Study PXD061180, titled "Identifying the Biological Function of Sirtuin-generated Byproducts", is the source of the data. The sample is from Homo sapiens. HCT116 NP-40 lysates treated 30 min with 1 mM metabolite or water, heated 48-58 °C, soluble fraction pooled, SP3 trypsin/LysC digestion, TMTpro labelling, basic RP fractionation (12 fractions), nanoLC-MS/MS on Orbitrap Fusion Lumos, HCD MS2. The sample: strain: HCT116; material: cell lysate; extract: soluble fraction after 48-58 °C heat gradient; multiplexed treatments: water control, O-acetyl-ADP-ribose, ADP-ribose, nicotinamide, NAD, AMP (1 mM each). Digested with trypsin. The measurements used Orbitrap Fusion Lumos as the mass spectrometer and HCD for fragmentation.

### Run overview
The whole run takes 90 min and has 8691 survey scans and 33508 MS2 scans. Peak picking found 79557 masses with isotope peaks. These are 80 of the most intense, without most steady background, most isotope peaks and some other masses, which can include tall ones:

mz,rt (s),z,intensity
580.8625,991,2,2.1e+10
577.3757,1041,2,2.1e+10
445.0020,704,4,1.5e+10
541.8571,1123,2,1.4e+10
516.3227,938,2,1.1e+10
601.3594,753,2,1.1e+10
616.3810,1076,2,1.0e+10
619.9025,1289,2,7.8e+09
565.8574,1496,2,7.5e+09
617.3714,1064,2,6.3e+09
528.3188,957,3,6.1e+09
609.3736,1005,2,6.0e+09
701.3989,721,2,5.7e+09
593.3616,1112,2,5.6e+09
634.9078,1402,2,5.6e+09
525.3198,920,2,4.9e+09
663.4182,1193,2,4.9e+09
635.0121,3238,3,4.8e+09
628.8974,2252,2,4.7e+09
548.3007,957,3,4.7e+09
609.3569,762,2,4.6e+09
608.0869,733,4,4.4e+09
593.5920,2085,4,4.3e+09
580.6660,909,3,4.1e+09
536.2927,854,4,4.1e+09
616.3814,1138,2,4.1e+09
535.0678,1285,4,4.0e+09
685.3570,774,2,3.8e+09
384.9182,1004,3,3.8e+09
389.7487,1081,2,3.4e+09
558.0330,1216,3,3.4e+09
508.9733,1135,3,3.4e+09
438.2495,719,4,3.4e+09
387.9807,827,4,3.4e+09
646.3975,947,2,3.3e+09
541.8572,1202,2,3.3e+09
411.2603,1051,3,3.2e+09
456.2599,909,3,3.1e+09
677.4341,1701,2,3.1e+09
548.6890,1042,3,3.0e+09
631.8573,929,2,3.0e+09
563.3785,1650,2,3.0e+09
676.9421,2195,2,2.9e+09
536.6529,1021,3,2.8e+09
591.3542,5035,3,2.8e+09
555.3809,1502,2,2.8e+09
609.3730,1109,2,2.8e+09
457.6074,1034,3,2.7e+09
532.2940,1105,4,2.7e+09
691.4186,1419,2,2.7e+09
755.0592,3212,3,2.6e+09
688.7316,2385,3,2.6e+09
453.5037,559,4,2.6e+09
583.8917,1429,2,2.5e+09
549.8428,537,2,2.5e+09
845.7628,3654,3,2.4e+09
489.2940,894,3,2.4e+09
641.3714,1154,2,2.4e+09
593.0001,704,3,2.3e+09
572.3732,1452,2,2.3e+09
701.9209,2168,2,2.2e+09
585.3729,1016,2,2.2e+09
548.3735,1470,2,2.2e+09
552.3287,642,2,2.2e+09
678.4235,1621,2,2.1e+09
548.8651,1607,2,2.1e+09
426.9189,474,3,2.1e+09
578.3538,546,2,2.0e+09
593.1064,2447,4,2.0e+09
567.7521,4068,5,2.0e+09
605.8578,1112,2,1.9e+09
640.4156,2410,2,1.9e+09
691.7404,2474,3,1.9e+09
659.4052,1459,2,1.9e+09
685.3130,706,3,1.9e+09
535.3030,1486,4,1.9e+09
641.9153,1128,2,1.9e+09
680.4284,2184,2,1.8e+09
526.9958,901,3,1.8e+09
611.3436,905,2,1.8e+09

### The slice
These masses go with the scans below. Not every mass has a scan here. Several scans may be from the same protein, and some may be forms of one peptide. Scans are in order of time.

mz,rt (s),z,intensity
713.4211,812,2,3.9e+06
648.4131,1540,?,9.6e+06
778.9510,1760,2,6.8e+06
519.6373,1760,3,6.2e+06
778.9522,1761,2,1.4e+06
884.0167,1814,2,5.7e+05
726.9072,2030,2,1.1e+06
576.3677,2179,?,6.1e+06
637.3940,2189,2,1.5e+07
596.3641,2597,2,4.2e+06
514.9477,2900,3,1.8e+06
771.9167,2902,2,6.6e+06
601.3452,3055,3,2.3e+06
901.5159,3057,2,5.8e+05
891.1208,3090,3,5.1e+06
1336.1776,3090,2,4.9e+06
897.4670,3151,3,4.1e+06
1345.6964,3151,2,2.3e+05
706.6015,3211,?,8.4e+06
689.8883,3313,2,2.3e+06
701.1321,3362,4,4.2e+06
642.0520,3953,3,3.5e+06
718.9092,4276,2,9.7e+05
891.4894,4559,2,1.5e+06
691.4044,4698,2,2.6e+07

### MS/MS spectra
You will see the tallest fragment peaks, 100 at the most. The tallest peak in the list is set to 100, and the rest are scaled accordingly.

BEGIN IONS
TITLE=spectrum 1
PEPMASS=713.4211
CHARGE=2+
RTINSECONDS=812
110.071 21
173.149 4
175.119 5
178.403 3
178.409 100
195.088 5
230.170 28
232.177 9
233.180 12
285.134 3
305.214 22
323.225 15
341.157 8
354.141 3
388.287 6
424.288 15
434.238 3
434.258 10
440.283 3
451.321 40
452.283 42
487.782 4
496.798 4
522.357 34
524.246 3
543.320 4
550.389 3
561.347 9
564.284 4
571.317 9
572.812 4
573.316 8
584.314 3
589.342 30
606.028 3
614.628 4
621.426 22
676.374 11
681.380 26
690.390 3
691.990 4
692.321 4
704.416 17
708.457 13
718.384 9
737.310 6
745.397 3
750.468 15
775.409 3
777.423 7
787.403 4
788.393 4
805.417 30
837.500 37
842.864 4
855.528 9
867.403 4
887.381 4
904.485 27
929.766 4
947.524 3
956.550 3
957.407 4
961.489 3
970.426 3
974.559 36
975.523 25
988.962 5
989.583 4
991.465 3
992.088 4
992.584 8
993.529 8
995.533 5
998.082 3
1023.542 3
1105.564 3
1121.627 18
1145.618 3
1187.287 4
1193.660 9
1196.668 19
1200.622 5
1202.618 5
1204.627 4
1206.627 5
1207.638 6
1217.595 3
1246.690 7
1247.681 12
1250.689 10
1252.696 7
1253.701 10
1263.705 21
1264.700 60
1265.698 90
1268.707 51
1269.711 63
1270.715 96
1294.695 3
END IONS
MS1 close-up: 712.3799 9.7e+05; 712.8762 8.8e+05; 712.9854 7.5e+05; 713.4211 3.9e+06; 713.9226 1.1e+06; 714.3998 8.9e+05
Explained peaks: imm(H) (110.071) | whole tag (305.214) | HSE internal (354.141) | a1 (424.288) | y1 (451.321) | b1 (452.283) | y6^2+ (487.782) | y2 (522.357) | a2 (561.347) | b2 (589.342) | y3 (621.426) | b3 (676.374) | precursor-H2O^2+ (704.416) | y4 (750.468) | a4 (777.423) | b4-H2O (787.403) | b4 (805.417) | y5 (837.500) | b5 (904.485) | a6 (947.524) | y6-H2O (956.550) | y6 (974.559) | b6 (975.523)
Putative peptide: (+304.21)-FHSEVAK(+304.21)
Confidence: 0.99
Lower-ranked matches: none
Source protein: ADP-ribosylation factor-binding protein GGA2 (GGA2, Q9UJY4)

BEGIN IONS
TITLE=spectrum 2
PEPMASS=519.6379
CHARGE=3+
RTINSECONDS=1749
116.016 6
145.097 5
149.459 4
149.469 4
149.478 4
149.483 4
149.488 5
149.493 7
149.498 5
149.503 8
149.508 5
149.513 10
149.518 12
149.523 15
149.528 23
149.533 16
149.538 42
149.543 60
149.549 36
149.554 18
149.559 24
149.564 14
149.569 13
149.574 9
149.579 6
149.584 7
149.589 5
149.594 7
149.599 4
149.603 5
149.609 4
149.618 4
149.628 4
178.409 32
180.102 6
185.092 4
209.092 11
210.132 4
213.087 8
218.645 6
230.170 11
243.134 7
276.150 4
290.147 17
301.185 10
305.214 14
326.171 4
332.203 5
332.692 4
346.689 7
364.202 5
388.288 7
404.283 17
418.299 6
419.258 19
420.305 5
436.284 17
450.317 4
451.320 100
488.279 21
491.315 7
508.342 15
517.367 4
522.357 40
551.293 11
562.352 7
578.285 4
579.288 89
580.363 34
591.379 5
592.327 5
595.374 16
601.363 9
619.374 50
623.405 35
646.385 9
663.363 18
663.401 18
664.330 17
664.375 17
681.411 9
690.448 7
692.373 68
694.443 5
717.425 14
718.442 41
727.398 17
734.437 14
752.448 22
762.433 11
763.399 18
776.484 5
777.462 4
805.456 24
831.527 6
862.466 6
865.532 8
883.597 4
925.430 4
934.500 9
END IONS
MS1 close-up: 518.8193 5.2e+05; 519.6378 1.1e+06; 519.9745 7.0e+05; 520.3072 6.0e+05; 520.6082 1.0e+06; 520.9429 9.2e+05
Explained peaks: whole tag (305.214) | b1 (419.258) | y1 (451.320) | y2 (522.357) | a2 (551.293) | b2 (579.288) | y3 (623.405) | a3 (664.375) | b3 (692.373) | y4-H2O (734.437) | y4 (752.448) | a4 (777.462) | b4 (805.456) | y5 (865.532) | b5 (934.500)
Putative peptide: (+304.21)-NC(+57.02)LLETAK(+304.21)
Confidence: 0.99
Lower-ranked matches: none
Source protein: Rho-associated protein kinase 2 (ROCK2, O75116)

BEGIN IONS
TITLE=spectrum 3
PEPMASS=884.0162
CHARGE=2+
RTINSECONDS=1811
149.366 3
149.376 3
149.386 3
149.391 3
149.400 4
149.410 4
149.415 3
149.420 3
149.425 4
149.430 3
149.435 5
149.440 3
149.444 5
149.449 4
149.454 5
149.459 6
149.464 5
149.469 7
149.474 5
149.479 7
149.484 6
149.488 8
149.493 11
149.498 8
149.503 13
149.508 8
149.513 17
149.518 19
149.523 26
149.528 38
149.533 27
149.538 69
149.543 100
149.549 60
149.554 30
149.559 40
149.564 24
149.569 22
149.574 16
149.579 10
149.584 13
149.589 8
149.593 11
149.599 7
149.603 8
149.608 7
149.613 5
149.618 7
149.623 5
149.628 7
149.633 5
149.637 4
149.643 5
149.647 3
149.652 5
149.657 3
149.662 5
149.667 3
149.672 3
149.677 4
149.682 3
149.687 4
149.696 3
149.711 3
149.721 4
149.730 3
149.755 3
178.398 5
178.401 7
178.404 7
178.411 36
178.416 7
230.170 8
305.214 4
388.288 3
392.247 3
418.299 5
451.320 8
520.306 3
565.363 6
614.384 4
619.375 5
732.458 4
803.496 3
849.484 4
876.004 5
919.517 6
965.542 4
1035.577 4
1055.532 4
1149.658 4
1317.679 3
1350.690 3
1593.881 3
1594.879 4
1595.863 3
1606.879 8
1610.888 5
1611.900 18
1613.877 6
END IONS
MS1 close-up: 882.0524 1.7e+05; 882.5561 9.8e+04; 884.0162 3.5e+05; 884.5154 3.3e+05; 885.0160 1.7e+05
Explained peaks: whole tag (305.214) | b1 (392.247) | y1 (451.320) | b2 (520.306) | y2 (565.363) | b3 (619.375) | b4 (732.458) | b5 (803.496) | y7 (1035.577)
Putative peptide: (+304.21)-SQVLANGLDNK(+304.21)
Confidence: 0.50
Lower-ranked matches: none
Source protein: Small ribosomal subunit protein uS13 (RPS18, P62269), if the peptide is right

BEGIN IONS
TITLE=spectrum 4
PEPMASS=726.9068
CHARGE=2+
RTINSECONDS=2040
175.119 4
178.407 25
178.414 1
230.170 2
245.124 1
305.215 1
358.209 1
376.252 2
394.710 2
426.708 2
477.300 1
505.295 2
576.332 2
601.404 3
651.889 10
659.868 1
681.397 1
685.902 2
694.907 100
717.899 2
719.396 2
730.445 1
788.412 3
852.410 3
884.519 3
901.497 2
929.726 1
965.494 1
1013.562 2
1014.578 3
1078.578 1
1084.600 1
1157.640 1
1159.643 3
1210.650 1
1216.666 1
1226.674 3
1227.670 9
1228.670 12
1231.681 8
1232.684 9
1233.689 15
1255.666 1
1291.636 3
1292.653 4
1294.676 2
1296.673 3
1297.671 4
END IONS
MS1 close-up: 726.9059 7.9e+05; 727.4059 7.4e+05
Explained peaks: y1 (175.119) | y2-NH3 (245.124) | whole tag (305.215) | y3-NH3 (358.209) | b1 (376.252) | a2 (477.300) | b2 (505.295) | b3 (576.332) | y5 (601.404) | precursor-CH4SO^2+ (694.907) | precursor-H2O^2+ (717.899) | y6 (730.445) | b5-CH4SO (788.412) | b5 (852.410) | y8-CH4SO (884.519) | b6-CH4SO (901.497) | b6 (965.494) | y9-CH4SO (1013.562) | b7-CH4SO (1014.578) | b7 (1078.578)
Putative peptide: (+304.21)-AEAM(+15.99)EILLSR
Confidence: 0.90
Lower-ranked matches: none
Source protein: Spermatogenesis-associated serine-rich protein 2 (SPATS2, Q86XZ4)

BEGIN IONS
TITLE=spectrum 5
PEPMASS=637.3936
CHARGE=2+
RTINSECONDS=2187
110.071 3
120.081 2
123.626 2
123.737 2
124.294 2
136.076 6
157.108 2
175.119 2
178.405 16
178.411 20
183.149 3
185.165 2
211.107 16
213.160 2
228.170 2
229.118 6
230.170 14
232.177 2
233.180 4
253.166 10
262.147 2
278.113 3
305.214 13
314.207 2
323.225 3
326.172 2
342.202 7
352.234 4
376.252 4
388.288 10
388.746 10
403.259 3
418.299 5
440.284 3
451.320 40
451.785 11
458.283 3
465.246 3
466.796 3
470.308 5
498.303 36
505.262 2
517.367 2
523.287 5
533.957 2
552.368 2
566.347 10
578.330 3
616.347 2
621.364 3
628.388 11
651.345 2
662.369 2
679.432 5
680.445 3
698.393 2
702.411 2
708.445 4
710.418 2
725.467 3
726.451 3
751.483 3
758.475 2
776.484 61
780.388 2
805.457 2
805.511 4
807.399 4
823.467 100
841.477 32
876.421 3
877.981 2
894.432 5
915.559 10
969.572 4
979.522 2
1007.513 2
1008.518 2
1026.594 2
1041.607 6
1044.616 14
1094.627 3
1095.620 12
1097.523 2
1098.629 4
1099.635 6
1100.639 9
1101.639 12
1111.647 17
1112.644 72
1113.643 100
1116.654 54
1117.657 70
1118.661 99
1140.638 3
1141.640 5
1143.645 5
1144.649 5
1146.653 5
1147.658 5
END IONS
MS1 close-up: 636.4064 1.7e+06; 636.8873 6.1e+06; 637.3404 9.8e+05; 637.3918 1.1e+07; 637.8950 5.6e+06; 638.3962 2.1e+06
Explained peaks: b2-H2O (211.107) | b2 (229.118) | whole tag (305.214) | a3 (314.207) | PLD internal (326.172) | b3 (342.202) | y4^2+ (388.746) | y1 (451.320) | y5-NH3^2+ (458.283) | y5^2+ (466.796) | a4 (470.308) | b4 (498.303) | y2 (566.347) | b5-NH3 (578.330) | precursor-H2O^2+ (628.388) | y3 (679.432) | a6 (680.445) | b6 (708.445) | y4-H2O (758.475) | y4 (776.484) | b7-H2O (805.457) | b7 (823.467) | y5-NH3 (915.559)
Putative peptide: (+42.01)-SVLRPLDK(+304.21)
Confidence: 0.99
Lower-ranked matches: none
Source protein: Centromere protein M (CENPM, Q9NSP4)

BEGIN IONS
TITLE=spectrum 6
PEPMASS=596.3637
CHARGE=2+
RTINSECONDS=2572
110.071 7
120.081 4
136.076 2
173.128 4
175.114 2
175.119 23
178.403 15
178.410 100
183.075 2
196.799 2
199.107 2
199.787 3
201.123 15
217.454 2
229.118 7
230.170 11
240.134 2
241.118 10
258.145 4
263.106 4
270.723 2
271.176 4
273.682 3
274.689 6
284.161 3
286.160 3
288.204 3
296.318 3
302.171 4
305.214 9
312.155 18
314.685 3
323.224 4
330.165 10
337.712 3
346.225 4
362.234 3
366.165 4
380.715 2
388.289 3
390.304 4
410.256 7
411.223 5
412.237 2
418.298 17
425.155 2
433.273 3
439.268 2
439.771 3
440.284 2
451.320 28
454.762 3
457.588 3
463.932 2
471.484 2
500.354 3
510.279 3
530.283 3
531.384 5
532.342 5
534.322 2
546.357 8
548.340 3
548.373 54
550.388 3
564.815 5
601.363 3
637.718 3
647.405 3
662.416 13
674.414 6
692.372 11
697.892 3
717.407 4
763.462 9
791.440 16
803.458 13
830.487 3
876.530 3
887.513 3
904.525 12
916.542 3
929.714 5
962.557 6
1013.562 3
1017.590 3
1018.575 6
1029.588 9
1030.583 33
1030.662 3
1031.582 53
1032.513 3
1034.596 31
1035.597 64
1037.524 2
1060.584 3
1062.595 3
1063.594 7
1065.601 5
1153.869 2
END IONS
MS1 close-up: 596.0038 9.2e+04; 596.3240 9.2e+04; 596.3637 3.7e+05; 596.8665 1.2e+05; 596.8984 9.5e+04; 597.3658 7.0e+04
Explained peaks: y1 (175.119) | y2-NH3 (271.176) | y2 (288.204) | whole tag (305.214) | b1 (362.234) | y4 (500.354) | b3 (532.342) | b4 (692.372) | y6 (717.407) | b5 (791.440) | y7 (830.487) | a6 (876.530) | b6 (904.525)
Putative peptide: (+304.21)-GLGC(+57.02)VLIR
Confidence: 0.85
Lower-ranked matches: none
Source protein: Adenine phosphoribosyltransferase (APRT, P07741)

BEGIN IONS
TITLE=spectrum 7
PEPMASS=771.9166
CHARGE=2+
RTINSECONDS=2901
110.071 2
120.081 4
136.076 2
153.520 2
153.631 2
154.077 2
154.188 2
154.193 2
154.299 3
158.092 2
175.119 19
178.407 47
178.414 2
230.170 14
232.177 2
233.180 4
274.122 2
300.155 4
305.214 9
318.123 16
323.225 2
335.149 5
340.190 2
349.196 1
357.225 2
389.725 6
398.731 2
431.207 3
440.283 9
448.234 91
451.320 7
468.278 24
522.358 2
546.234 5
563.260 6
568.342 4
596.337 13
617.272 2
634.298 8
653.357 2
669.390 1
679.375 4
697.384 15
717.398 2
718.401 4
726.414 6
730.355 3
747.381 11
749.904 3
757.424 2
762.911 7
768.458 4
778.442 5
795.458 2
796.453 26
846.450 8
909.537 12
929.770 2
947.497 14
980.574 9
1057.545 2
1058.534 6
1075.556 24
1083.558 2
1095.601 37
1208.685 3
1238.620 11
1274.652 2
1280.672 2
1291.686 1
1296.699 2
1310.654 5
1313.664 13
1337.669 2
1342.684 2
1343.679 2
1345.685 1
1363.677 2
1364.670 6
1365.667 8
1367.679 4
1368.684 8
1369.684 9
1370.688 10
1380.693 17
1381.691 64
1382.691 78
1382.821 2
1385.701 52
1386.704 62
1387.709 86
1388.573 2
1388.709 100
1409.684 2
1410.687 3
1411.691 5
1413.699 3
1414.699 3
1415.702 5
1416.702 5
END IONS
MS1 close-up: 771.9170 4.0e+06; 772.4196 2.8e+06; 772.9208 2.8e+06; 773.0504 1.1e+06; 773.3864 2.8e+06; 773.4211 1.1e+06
Explained peaks: imm(Y) (136.076) | y1-NH3 (158.092) | y1 (175.119) | IAD internal (300.155) | whole tag (305.214) | y2-NH3 (318.123) | y2 (335.149) | y3-NH3 (431.207) | a1 (440.283) | y3 (448.234) | b1 (468.278) | y4-NH3 (546.234) | y4 (563.260) | a2 (568.342) | b2 (596.337) | y5-NH3 (617.272) | y5 (634.298) | a3 (669.390) | b3-H2O (679.375) | b3 (697.384) | y6-NH3 (730.355) | y6 (747.381) | precursor-H2O^2+ (762.911) | a4 (768.458) | b4-H2O (778.442) | b4 (796.453) | y7 (846.450) | b5 (909.537) | y8 (947.497) | b6 (980.574) | y9-H2O (1057.545) | y9-NH3 (1058.534) | y9 (1075.556) | b7 (1095.601) | b8 (1208.685)
Putative peptide: (+304.21)-YQTVIADIC(+57.02)R
Confidence: 0.99
Lower-ranked matches: none
Source protein: Squalene synthase (FDFT1, P37268)

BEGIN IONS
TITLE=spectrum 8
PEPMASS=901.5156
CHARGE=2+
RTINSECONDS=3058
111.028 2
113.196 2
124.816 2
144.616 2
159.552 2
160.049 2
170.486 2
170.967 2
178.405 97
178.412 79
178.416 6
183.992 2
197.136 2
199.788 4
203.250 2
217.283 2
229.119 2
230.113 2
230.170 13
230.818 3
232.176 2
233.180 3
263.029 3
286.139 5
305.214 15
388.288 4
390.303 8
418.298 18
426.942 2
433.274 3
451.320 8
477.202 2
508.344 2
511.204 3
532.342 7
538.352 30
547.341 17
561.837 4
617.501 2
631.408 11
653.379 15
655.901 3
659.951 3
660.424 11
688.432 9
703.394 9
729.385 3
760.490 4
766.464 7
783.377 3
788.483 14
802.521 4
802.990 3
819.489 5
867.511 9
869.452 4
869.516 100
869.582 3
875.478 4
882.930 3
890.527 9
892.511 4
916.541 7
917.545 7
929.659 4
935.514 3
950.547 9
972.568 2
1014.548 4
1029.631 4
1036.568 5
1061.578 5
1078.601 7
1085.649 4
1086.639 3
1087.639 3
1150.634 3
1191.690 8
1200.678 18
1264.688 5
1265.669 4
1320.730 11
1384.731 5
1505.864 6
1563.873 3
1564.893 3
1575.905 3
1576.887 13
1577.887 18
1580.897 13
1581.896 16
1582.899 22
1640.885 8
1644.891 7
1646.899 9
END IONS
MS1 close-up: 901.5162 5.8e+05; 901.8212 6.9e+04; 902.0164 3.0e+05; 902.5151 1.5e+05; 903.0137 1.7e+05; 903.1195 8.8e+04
Explained peaks: whole tag (305.214) | a1 (390.303) | b1 (418.298) | y1 (451.320) | y2 (538.352) | b2 (547.341) | y3 (653.379) | b3 (660.424) | a4 (760.490) | y4 (766.464) | b4 (788.483) | y5 (867.511) | precursor-CH4SO^2+ (869.516) | precursor-H2O^2+ (892.511) | b5 (935.514) | y6-CH4SO (950.547) | b6-CH4SO (972.568) | y6 (1014.548) | b6 (1036.568) | y7-CH4SO (1078.601) | b7-CH4SO (1085.649) | y8-CH4SO (1191.690) | b8-CH4SO (1200.678) | b8 (1264.688) | y9-CH4SO (1320.730) | y9 (1384.731)
Putative peptide: (+304.21)-IELQM(+15.99)TLDSK(+304.21)
Confidence: 0.99
Lower-ranked matches: none
Source protein: Rho-associated protein kinase 2 (ROCK2, O75116)

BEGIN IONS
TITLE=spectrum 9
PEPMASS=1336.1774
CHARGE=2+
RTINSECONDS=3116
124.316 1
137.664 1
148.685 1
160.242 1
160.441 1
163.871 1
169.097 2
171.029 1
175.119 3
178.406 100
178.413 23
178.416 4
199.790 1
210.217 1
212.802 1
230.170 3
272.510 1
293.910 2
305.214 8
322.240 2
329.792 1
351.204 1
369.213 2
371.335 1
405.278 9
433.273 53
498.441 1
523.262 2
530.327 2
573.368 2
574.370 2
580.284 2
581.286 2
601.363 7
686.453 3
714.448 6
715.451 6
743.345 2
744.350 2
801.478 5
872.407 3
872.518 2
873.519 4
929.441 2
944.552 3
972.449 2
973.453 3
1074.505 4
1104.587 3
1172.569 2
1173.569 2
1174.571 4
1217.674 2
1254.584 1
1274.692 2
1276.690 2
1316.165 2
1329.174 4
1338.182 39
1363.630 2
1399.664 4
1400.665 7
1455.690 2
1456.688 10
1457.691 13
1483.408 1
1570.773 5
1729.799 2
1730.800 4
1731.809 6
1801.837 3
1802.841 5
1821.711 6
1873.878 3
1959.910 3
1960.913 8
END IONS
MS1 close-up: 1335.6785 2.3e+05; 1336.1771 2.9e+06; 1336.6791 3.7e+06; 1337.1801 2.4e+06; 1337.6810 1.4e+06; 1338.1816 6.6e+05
Explained peaks: y1 (175.119) | whole tag (305.214) | PALS internal (369.213) | a1 (405.278) | b1 (433.273) | y4 (523.262) | b2 (530.327) | a3 (573.368) | y5 (580.284) | b3 (601.363) | a4 (686.453) | b4 (714.448) | y6 (743.345) | b5 (801.478) | b6 (872.518) | y8 (972.449) | y10 (1172.569) | y10 isotope (1173.569) | y13 (1455.690)
Putative peptide: (+304.21)-QPALSAAC(+57.02)LGPEVTTQYGGQYR
Confidence: 0.99
Lower-ranked matches: none
Source protein: Acylamino-acid-releasing enzyme (APEH, P13798)

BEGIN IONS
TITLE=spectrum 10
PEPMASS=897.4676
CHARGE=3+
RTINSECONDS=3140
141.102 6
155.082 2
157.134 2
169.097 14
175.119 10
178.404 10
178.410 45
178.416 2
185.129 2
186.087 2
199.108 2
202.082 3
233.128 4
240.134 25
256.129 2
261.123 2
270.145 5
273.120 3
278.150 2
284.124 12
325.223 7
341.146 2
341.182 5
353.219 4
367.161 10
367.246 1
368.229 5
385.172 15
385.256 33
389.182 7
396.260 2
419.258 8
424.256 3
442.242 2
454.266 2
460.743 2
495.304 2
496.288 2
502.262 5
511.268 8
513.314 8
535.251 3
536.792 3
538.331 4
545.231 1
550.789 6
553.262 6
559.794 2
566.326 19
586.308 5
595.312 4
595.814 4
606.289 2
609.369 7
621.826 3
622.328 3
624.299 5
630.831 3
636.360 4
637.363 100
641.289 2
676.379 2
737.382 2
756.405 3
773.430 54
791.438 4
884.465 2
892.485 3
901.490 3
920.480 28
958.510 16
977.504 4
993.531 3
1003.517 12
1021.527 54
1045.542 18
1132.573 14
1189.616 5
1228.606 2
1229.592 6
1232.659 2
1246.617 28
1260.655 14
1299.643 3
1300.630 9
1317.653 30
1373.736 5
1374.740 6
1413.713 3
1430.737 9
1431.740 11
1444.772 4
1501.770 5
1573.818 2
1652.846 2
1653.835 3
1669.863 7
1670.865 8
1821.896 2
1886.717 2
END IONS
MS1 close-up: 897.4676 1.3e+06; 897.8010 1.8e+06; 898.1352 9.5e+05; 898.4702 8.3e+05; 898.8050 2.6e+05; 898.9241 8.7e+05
Explained peaks: AP-CO internal (141.102) | PG internal (155.082) | AI-CO internal (157.134) | AP internal (169.097) | y1 (175.119) | AI internal (185.129) | AN internal (186.087) | TP internal (199.108) | NS internal (202.082) | PY-CO internal (233.128) | PAA internal (240.134) | PY internal (261.123) | TPA internal (270.145) | ANS internal (273.120) | PGE internal (284.124) | TPAA internal (341.182) | PAAI internal (353.219) | y3-H2O (367.246) | y3-NH3 (368.229) | PGET internal (385.172) | y3 (385.256) | QPY internal (389.182) | b1 (419.258) | PAAIA internal (424.256) | y4-H2O (495.304) | y4-NH3 (496.288) | YQPL internal (502.262) | y4 (513.314) | a2 (538.331) | PGETPA internal (553.262) | b2 (566.326) | a3 (609.369) | b3 (637.363) | y5 (676.379) | y6-NH3 (756.405) | y6 (773.430) | b5 (791.438) | y7-NH3 (884.465) | a6 (892.485) | y7 (901.490) | b6 (920.480) | y8 (958.510) | a7 (993.531) | b7-H2O (1003.517) | b7 (1021.527) | y9 (1045.542) | y10 (1132.573) | b9 (1189.616) | y11-H2O (1228.606) | y11-NH3 (1229.592) | a10 (1232.659) | y11 (1246.617) | b10 (1260.655) | y12-H2O (1299.643) | y12-NH3 (1300.630) | y12 (1317.653) | b11 (1373.736) | b11 isotope (1374.740) | y13-NH3 (1413.713) | y13 (1430.737) | y13 isotope (1431.740) | b12 (1444.772) | y14 (1501.770) | y16-NH3 (1652.846) | y16 (1669.863) | y16 isotope (1670.865)
Putative peptide: (+304.21)-NFAPGETPAAIANSSGQPYQPLR
Confidence: 0.99
Lower-ranked matches: none
Source protein: Spermatogenesis-associated serine-rich protein 2 (SPATS2, Q86XZ4)

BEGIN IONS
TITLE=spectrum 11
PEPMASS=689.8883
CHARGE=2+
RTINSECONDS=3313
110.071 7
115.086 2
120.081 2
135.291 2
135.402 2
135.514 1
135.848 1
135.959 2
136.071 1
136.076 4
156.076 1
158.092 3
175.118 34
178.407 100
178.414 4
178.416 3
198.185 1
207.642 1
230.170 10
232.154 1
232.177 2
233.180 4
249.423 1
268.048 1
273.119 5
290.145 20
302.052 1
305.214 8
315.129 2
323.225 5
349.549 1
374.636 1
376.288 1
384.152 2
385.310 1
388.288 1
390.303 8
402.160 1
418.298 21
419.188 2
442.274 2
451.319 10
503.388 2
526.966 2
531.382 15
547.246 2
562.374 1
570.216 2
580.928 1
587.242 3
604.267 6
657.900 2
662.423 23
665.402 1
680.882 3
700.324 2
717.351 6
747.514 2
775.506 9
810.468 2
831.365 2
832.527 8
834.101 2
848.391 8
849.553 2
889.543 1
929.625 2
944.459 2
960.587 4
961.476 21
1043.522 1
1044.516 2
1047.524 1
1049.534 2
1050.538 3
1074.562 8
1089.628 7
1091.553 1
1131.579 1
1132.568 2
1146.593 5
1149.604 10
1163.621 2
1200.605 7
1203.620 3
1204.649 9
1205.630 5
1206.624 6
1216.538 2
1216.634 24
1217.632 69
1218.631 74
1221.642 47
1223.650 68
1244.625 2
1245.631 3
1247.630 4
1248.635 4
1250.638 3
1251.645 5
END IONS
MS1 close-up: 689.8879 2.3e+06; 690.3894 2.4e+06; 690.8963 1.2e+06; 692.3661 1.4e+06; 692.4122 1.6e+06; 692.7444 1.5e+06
Explained peaks: y1-NH3 (158.092) | y1 (175.118) | y2-NH3 (273.119) | y2 (290.145) | whole tag (305.214) | GQE internal (315.129) | a1 (390.303) | y3-NH3 (402.160) | b1 (418.298) | y3 (419.188) | a2 (503.388) | b2 (531.382) | y4 (547.246) | y5-NH3 (587.242) | y5 (604.267) | b3 (662.423) | precursor-H2O^2+ (680.882) | y6-NH3 (700.324) | y6 (717.351) | a4 (747.514) | b4 (775.506) | y7-NH3 (831.365) | b5 (832.527) | y7 (848.391) | b6 (960.587) | y8 (961.476) | b7 (1089.628) | b8 (1204.649)
Putative peptide: (+304.21)-LLMLGQEDR
Confidence: 0.99
Lower-ranked matches: none
Source protein: Acylamino-acid-releasing enzyme (APEH, P13798)

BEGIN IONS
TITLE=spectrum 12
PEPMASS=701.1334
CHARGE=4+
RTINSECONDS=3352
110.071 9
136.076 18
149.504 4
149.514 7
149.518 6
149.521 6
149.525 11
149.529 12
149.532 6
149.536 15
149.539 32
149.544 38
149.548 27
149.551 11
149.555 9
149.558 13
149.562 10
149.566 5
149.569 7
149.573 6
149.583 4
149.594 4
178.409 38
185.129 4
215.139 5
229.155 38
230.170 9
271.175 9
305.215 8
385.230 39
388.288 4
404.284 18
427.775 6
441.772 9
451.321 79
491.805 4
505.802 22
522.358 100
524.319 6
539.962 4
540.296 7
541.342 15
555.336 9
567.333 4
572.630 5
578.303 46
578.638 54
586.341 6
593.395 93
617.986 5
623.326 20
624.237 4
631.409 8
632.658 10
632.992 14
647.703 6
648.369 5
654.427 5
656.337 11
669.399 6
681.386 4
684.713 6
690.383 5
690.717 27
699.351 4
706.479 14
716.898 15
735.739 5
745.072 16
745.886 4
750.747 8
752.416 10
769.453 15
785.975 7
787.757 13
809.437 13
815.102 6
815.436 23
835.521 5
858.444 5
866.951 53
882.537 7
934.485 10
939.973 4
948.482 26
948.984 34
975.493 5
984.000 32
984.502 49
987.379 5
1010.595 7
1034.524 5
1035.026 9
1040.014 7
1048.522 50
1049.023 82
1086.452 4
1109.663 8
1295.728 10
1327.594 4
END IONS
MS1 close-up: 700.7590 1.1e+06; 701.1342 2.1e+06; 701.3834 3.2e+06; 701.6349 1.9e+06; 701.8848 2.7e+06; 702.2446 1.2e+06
Explained peaks: imm(H) (110.071) | imm(Y) (136.076) | IA internal (185.129) | b2^2+ (271.175) | whole tag (305.215) | b4^2+ (385.230) | b1 (404.284) | b5^2+ (441.772) | y1 (451.321) | b6^2+ (505.802) | y2 (522.358) | b12^3+ (539.962) | b12^3+ isotope (540.296) | b2 (541.342) | b7^2+ (555.336) | b13^3+ (578.303) | b13^3+ isotope (578.638) | y3 (593.395) | b14^3+ (632.658) | b14^3+ isotope (632.992) | b9^2+ (648.369) | b3 (654.427) | b15^3+ (656.337) | b16^3+ (699.351) | y4 (706.479) | b10^2+ (716.898) | b11^2+ (752.416) | b4 (769.453) | b12^2+ (809.437) | y5 (835.521) | b13-NH3^2+ (858.444) | b13^2+ (866.951) | b5 (882.537) | b14-NH3^2+ (939.973) | b14^2+ (948.482) | b14^2+ isotope (948.984) | b15-NH3^2+ (975.493) | b15^2+ (984.000) | b15^2+ isotope (984.502) | b6 (1010.595) | b16-NH3^2+ (1040.014) | b16^2+ (1048.522) | b16^2+ isotope (1049.023) | b7 (1109.663) | b9 (1295.728)
Putative peptide: (+304.21)-VHLDIQVGEHANDYAEIAAK(+304.21)
Confidence: 0.99
Lower-ranked matches: none
Source protein: Transmembrane emp24 domain-containing protein 9 (TMED9, Q9BVK6)

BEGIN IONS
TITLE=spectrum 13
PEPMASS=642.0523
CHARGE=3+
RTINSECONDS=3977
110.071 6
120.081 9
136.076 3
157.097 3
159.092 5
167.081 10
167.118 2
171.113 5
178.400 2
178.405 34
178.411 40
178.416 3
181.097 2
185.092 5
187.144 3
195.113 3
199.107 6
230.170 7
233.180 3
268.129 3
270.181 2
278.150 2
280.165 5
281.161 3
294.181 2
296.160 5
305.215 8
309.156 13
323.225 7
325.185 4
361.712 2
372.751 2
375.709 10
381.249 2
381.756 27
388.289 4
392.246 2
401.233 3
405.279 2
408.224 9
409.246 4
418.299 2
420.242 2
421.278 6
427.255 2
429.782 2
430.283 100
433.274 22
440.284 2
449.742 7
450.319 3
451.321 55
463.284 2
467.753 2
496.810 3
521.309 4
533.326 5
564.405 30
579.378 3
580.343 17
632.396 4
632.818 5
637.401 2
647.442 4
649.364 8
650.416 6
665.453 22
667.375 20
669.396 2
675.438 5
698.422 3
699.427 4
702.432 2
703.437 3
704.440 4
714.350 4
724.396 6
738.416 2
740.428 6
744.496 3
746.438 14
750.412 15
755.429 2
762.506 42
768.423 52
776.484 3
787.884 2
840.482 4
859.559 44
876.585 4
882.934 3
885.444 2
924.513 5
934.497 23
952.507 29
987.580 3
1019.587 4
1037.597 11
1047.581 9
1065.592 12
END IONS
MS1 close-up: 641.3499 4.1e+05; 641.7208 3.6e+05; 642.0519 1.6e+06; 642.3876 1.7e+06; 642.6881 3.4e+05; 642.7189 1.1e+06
Explained peaks: imm(F) (120.081) | PS-CO internal (157.097) | PS-H2O internal (167.081) | PP-CO internal (167.118) | TP-CO internal (171.113) | TP-H2O internal (181.097) | PS internal (185.092) | PP internal (195.113) | TP internal (199.107) | PPT-H2O internal (278.150) | PPT internal (296.160) | whole tag (305.215) | y4-H2O^2+ (372.751) | y4^2+ (381.756) | a1 (405.279) | LPPT internal (409.246) | y5-H2O^2+ (421.278) | y5^2+ (430.283) | b1 (433.274) | y1 (451.321) | y2 (564.405) | b2 (580.343) | y3-H2O (647.442) | b3-H2O (649.364) | y3 (665.453) | b3 (667.375) | a4 (740.428) | y4-H2O (744.496) | y11^2+ (746.438) | b4-H2O (750.412) | y4 (762.506) | b4 (768.423) | y5 (859.559) | a6 (924.513) | b6-H2O (934.497) | b6 (952.507) | a7 (1037.597) | b7-H2O (1047.581) | b7 (1065.592)
Putative peptide: (+304.21)-QFSTPSLPPTLK(+304.21)
Confidence: 0.99
Lower-ranked matches: none
Source protein: Acylamino-acid-releasing enzyme (APEH, P13798)

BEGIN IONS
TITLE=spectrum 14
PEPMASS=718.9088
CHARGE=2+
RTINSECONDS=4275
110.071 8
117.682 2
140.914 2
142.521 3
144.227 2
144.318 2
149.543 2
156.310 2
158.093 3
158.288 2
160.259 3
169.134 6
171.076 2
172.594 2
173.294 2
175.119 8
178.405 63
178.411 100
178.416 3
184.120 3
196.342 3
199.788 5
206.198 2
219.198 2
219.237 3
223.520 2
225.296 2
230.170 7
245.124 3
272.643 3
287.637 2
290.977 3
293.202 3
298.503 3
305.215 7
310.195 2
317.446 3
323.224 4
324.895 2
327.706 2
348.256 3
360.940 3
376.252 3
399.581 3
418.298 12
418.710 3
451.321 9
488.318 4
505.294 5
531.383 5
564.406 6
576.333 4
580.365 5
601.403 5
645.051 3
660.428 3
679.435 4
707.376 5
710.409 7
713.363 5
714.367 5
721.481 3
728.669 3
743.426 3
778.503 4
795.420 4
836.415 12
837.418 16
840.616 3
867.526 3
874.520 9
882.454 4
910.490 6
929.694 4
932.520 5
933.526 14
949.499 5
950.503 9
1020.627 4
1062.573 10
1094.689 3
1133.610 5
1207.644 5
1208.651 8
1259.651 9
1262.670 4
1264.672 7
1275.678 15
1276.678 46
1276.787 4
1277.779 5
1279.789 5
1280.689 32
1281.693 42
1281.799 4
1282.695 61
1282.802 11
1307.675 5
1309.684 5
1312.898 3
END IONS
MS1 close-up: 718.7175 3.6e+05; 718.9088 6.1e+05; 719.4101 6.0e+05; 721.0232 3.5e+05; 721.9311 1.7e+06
Relative to scan 4, the neutral mass is about 16.00 Da lighter. Recurring here: scan 4's b1, b2, b3, y1 and y5. Shifted by that mass: that scan's b5 to 836.415, b6 to 949.499, b7 to 1062.573.
Explained peaks: y1-NH3 (158.093) | y1 (175.119) | y2-NH3 (245.124) | whole tag (305.215) | a1 (348.256) | b1 (376.252) | y4 (488.318) | b2 (505.294) | b3 (576.333) | y5 (601.403) | b4 (707.376) | b5 (836.415) | y8 (932.520) | b6 (949.499) | b7 (1062.573)
Putative peptide: (+304.21)-AEAMEILLSR
Confidence: 0.90
Lower-ranked matches: none
Source protein: Spermatogenesis-associated serine-rich protein 2 (SPATS2, Q86XZ4)

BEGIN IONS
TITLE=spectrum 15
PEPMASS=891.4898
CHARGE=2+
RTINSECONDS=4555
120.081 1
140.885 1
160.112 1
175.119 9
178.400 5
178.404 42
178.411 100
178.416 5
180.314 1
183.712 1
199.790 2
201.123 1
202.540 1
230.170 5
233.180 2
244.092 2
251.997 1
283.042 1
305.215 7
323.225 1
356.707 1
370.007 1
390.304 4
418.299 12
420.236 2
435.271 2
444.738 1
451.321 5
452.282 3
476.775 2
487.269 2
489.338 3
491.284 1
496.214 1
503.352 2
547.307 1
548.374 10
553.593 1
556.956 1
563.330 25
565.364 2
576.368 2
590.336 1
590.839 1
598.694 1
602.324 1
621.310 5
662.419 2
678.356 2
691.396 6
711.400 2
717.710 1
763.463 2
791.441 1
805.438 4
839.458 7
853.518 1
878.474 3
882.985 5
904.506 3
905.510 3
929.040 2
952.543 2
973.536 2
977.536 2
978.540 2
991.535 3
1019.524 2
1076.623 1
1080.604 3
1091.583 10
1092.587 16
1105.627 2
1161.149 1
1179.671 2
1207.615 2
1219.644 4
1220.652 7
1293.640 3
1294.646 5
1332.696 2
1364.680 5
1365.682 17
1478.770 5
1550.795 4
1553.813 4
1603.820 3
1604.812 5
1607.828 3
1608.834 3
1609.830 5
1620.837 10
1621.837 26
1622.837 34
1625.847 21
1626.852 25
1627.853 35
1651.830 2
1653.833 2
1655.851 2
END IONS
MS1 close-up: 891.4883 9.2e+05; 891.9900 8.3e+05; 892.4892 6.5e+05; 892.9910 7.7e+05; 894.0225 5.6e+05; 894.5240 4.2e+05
Explained peaks: imm(F) (120.081) | y1 (175.119) | whole tag (305.215) | a1 (390.304) | b1 (418.299) | y3 (435.271) | b2 (489.338) | a3 (548.374) | y4 (563.330) | b3 (576.368) | y5 (678.356) | b4 (691.396) | y6 (791.441) | b5 (805.438) | y7 (878.474) | b6 (904.506) | b6 isotope (905.510) | b7-H2O (973.536) | y8 (977.536) | y8 isotope (978.540) | b7 (991.535) | y9 (1091.583) | b9 (1219.644) | y11 (1293.640) | y11 isotope (1294.646) | y12 (1364.680)
Putative peptide: (+304.21)-LASDNVSIDQFLR
Confidence: 0.99
Lower-ranked matches: none
Source protein: Zinc finger protein 280D (ZNF280D, Q6N043)

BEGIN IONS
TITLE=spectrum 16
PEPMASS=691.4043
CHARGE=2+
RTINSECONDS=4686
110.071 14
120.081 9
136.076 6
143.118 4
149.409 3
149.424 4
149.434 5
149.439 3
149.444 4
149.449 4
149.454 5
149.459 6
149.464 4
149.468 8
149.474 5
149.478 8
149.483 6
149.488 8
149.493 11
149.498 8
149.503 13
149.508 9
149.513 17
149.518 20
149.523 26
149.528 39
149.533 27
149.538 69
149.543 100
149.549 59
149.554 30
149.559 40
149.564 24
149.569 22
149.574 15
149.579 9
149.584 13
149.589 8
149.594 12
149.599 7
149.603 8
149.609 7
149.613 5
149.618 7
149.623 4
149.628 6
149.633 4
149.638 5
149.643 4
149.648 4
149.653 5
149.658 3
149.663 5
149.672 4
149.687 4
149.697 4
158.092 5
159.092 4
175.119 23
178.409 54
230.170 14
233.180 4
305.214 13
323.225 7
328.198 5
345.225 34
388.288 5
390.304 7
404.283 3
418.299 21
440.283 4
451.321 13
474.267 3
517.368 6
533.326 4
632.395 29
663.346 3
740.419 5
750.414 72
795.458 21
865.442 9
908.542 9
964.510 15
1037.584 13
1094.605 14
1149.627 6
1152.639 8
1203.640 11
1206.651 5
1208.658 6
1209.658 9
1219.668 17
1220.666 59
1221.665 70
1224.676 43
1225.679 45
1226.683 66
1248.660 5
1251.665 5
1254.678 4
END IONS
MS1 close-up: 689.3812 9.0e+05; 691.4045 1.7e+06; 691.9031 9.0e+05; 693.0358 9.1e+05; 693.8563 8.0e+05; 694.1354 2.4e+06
Explained peaks: imm(Y) (136.076) | y1-NH3 (158.092) | y1 (175.119) | whole tag (305.214) | y3-NH3 (328.198) | y3 (345.225) | a1 (390.304) | b1 (418.299) | y4 (474.267) | b2 (517.368) | b3 (632.395) | y6 (750.414) | b4 (795.458) | y7 (865.442) | b5 (908.542) | y8 (964.510) | b6 (1037.584) | b7 (1094.605)
Putative peptide: (+304.21)-LVDYLEGIR
Confidence: 0.99
Lower-ranked matches: none
Source protein: Cytochrome c oxidase assembly factor 7 (COA7, Q96BR5)

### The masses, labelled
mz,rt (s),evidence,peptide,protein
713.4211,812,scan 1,(+304.21)-FHSEVAK(+304.21),GGA2
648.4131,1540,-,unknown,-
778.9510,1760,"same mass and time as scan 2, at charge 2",(+304.21)-NC(+57.02)LLETAK(+304.21),ROCK2
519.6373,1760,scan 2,(+304.21)-NC(+57.02)LLETAK(+304.21),ROCK2
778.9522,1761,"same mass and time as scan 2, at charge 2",(+304.21)-NC(+57.02)LLETAK(+304.21),ROCK2
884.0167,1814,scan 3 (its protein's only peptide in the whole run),(+304.21)-SQVLANGLDNK(+304.21) (uncertain),"RPS18, if the peptide is right (rests on one peptide)"
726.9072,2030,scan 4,(+304.21)-AEAM(+15.99)EILLSR,SPATS2
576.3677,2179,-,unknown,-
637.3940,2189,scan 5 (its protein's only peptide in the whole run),(+42.01)-SVLRPLDK(+304.21),CENPM (rests on one peptide)
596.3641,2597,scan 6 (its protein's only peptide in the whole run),(+304.21)-GLGC(+57.02)VLIR,APRT (rests on one peptide)
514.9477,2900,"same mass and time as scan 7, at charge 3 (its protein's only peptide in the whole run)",(+304.21)-YQTVIADIC(+57.02)R,FDFT1 (rests on one peptide)
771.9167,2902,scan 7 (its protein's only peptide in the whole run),(+304.21)-YQTVIADIC(+57.02)R,FDFT1 (rests on one peptide)
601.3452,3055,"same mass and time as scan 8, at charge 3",(+304.21)-IELQM(+15.99)TLDSK(+304.21),ROCK2
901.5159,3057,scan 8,(+304.21)-IELQM(+15.99)TLDSK(+304.21),ROCK2
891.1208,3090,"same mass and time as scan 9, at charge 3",(+304.21)-QPALSAAC(+57.02)LGPEVTTQYGGQYR,APEH
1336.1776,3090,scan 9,(+304.21)-QPALSAAC(+57.02)LGPEVTTQYGGQYR,APEH
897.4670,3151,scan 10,(+304.21)-NFAPGETPAAIANSSGQPYQPLR,SPATS2
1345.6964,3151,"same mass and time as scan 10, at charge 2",(+304.21)-NFAPGETPAAIANSSGQPYQPLR,SPATS2
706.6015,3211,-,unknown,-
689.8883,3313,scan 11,(+304.21)-LLMLGQEDR,APEH
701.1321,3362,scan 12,(+304.21)-VHLDIQVGEHANDYAEIAAK(+304.21),TMED9
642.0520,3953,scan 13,(+304.21)-QFSTPSLPPTLK(+304.21),APEH
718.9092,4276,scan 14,(+304.21)-AEAMEILLSR,SPATS2
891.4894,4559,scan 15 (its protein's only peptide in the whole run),(+304.21)-LASDNVSIDQFLR,ZNF280D (rests on one peptide)
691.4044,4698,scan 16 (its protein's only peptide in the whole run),(+304.21)-LVDYLEGIR,COA7 (rests on one peptide)

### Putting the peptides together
- Scans 2 and 8: 2 peptides of Rho-associated protein kinase 2 (ROCK2, O75116). These scans cover residues 606-613 and 1103-1112 of its 1388 residues.
- Scans 4, 10 and 14: 2 peptides of Spermatogenesis-associated serine-rich protein 2 (SPATS2, Q86XZ4). These scans cover residues 297-306 and 419-441 of its 545 residues.
- Scans 9, 11 and 13: 3 peptides of Acylamino-acid-releasing enzyme (APEH, P13798). These scans cover residues 23-44, 423-434 and 668-676 of its 732 residues.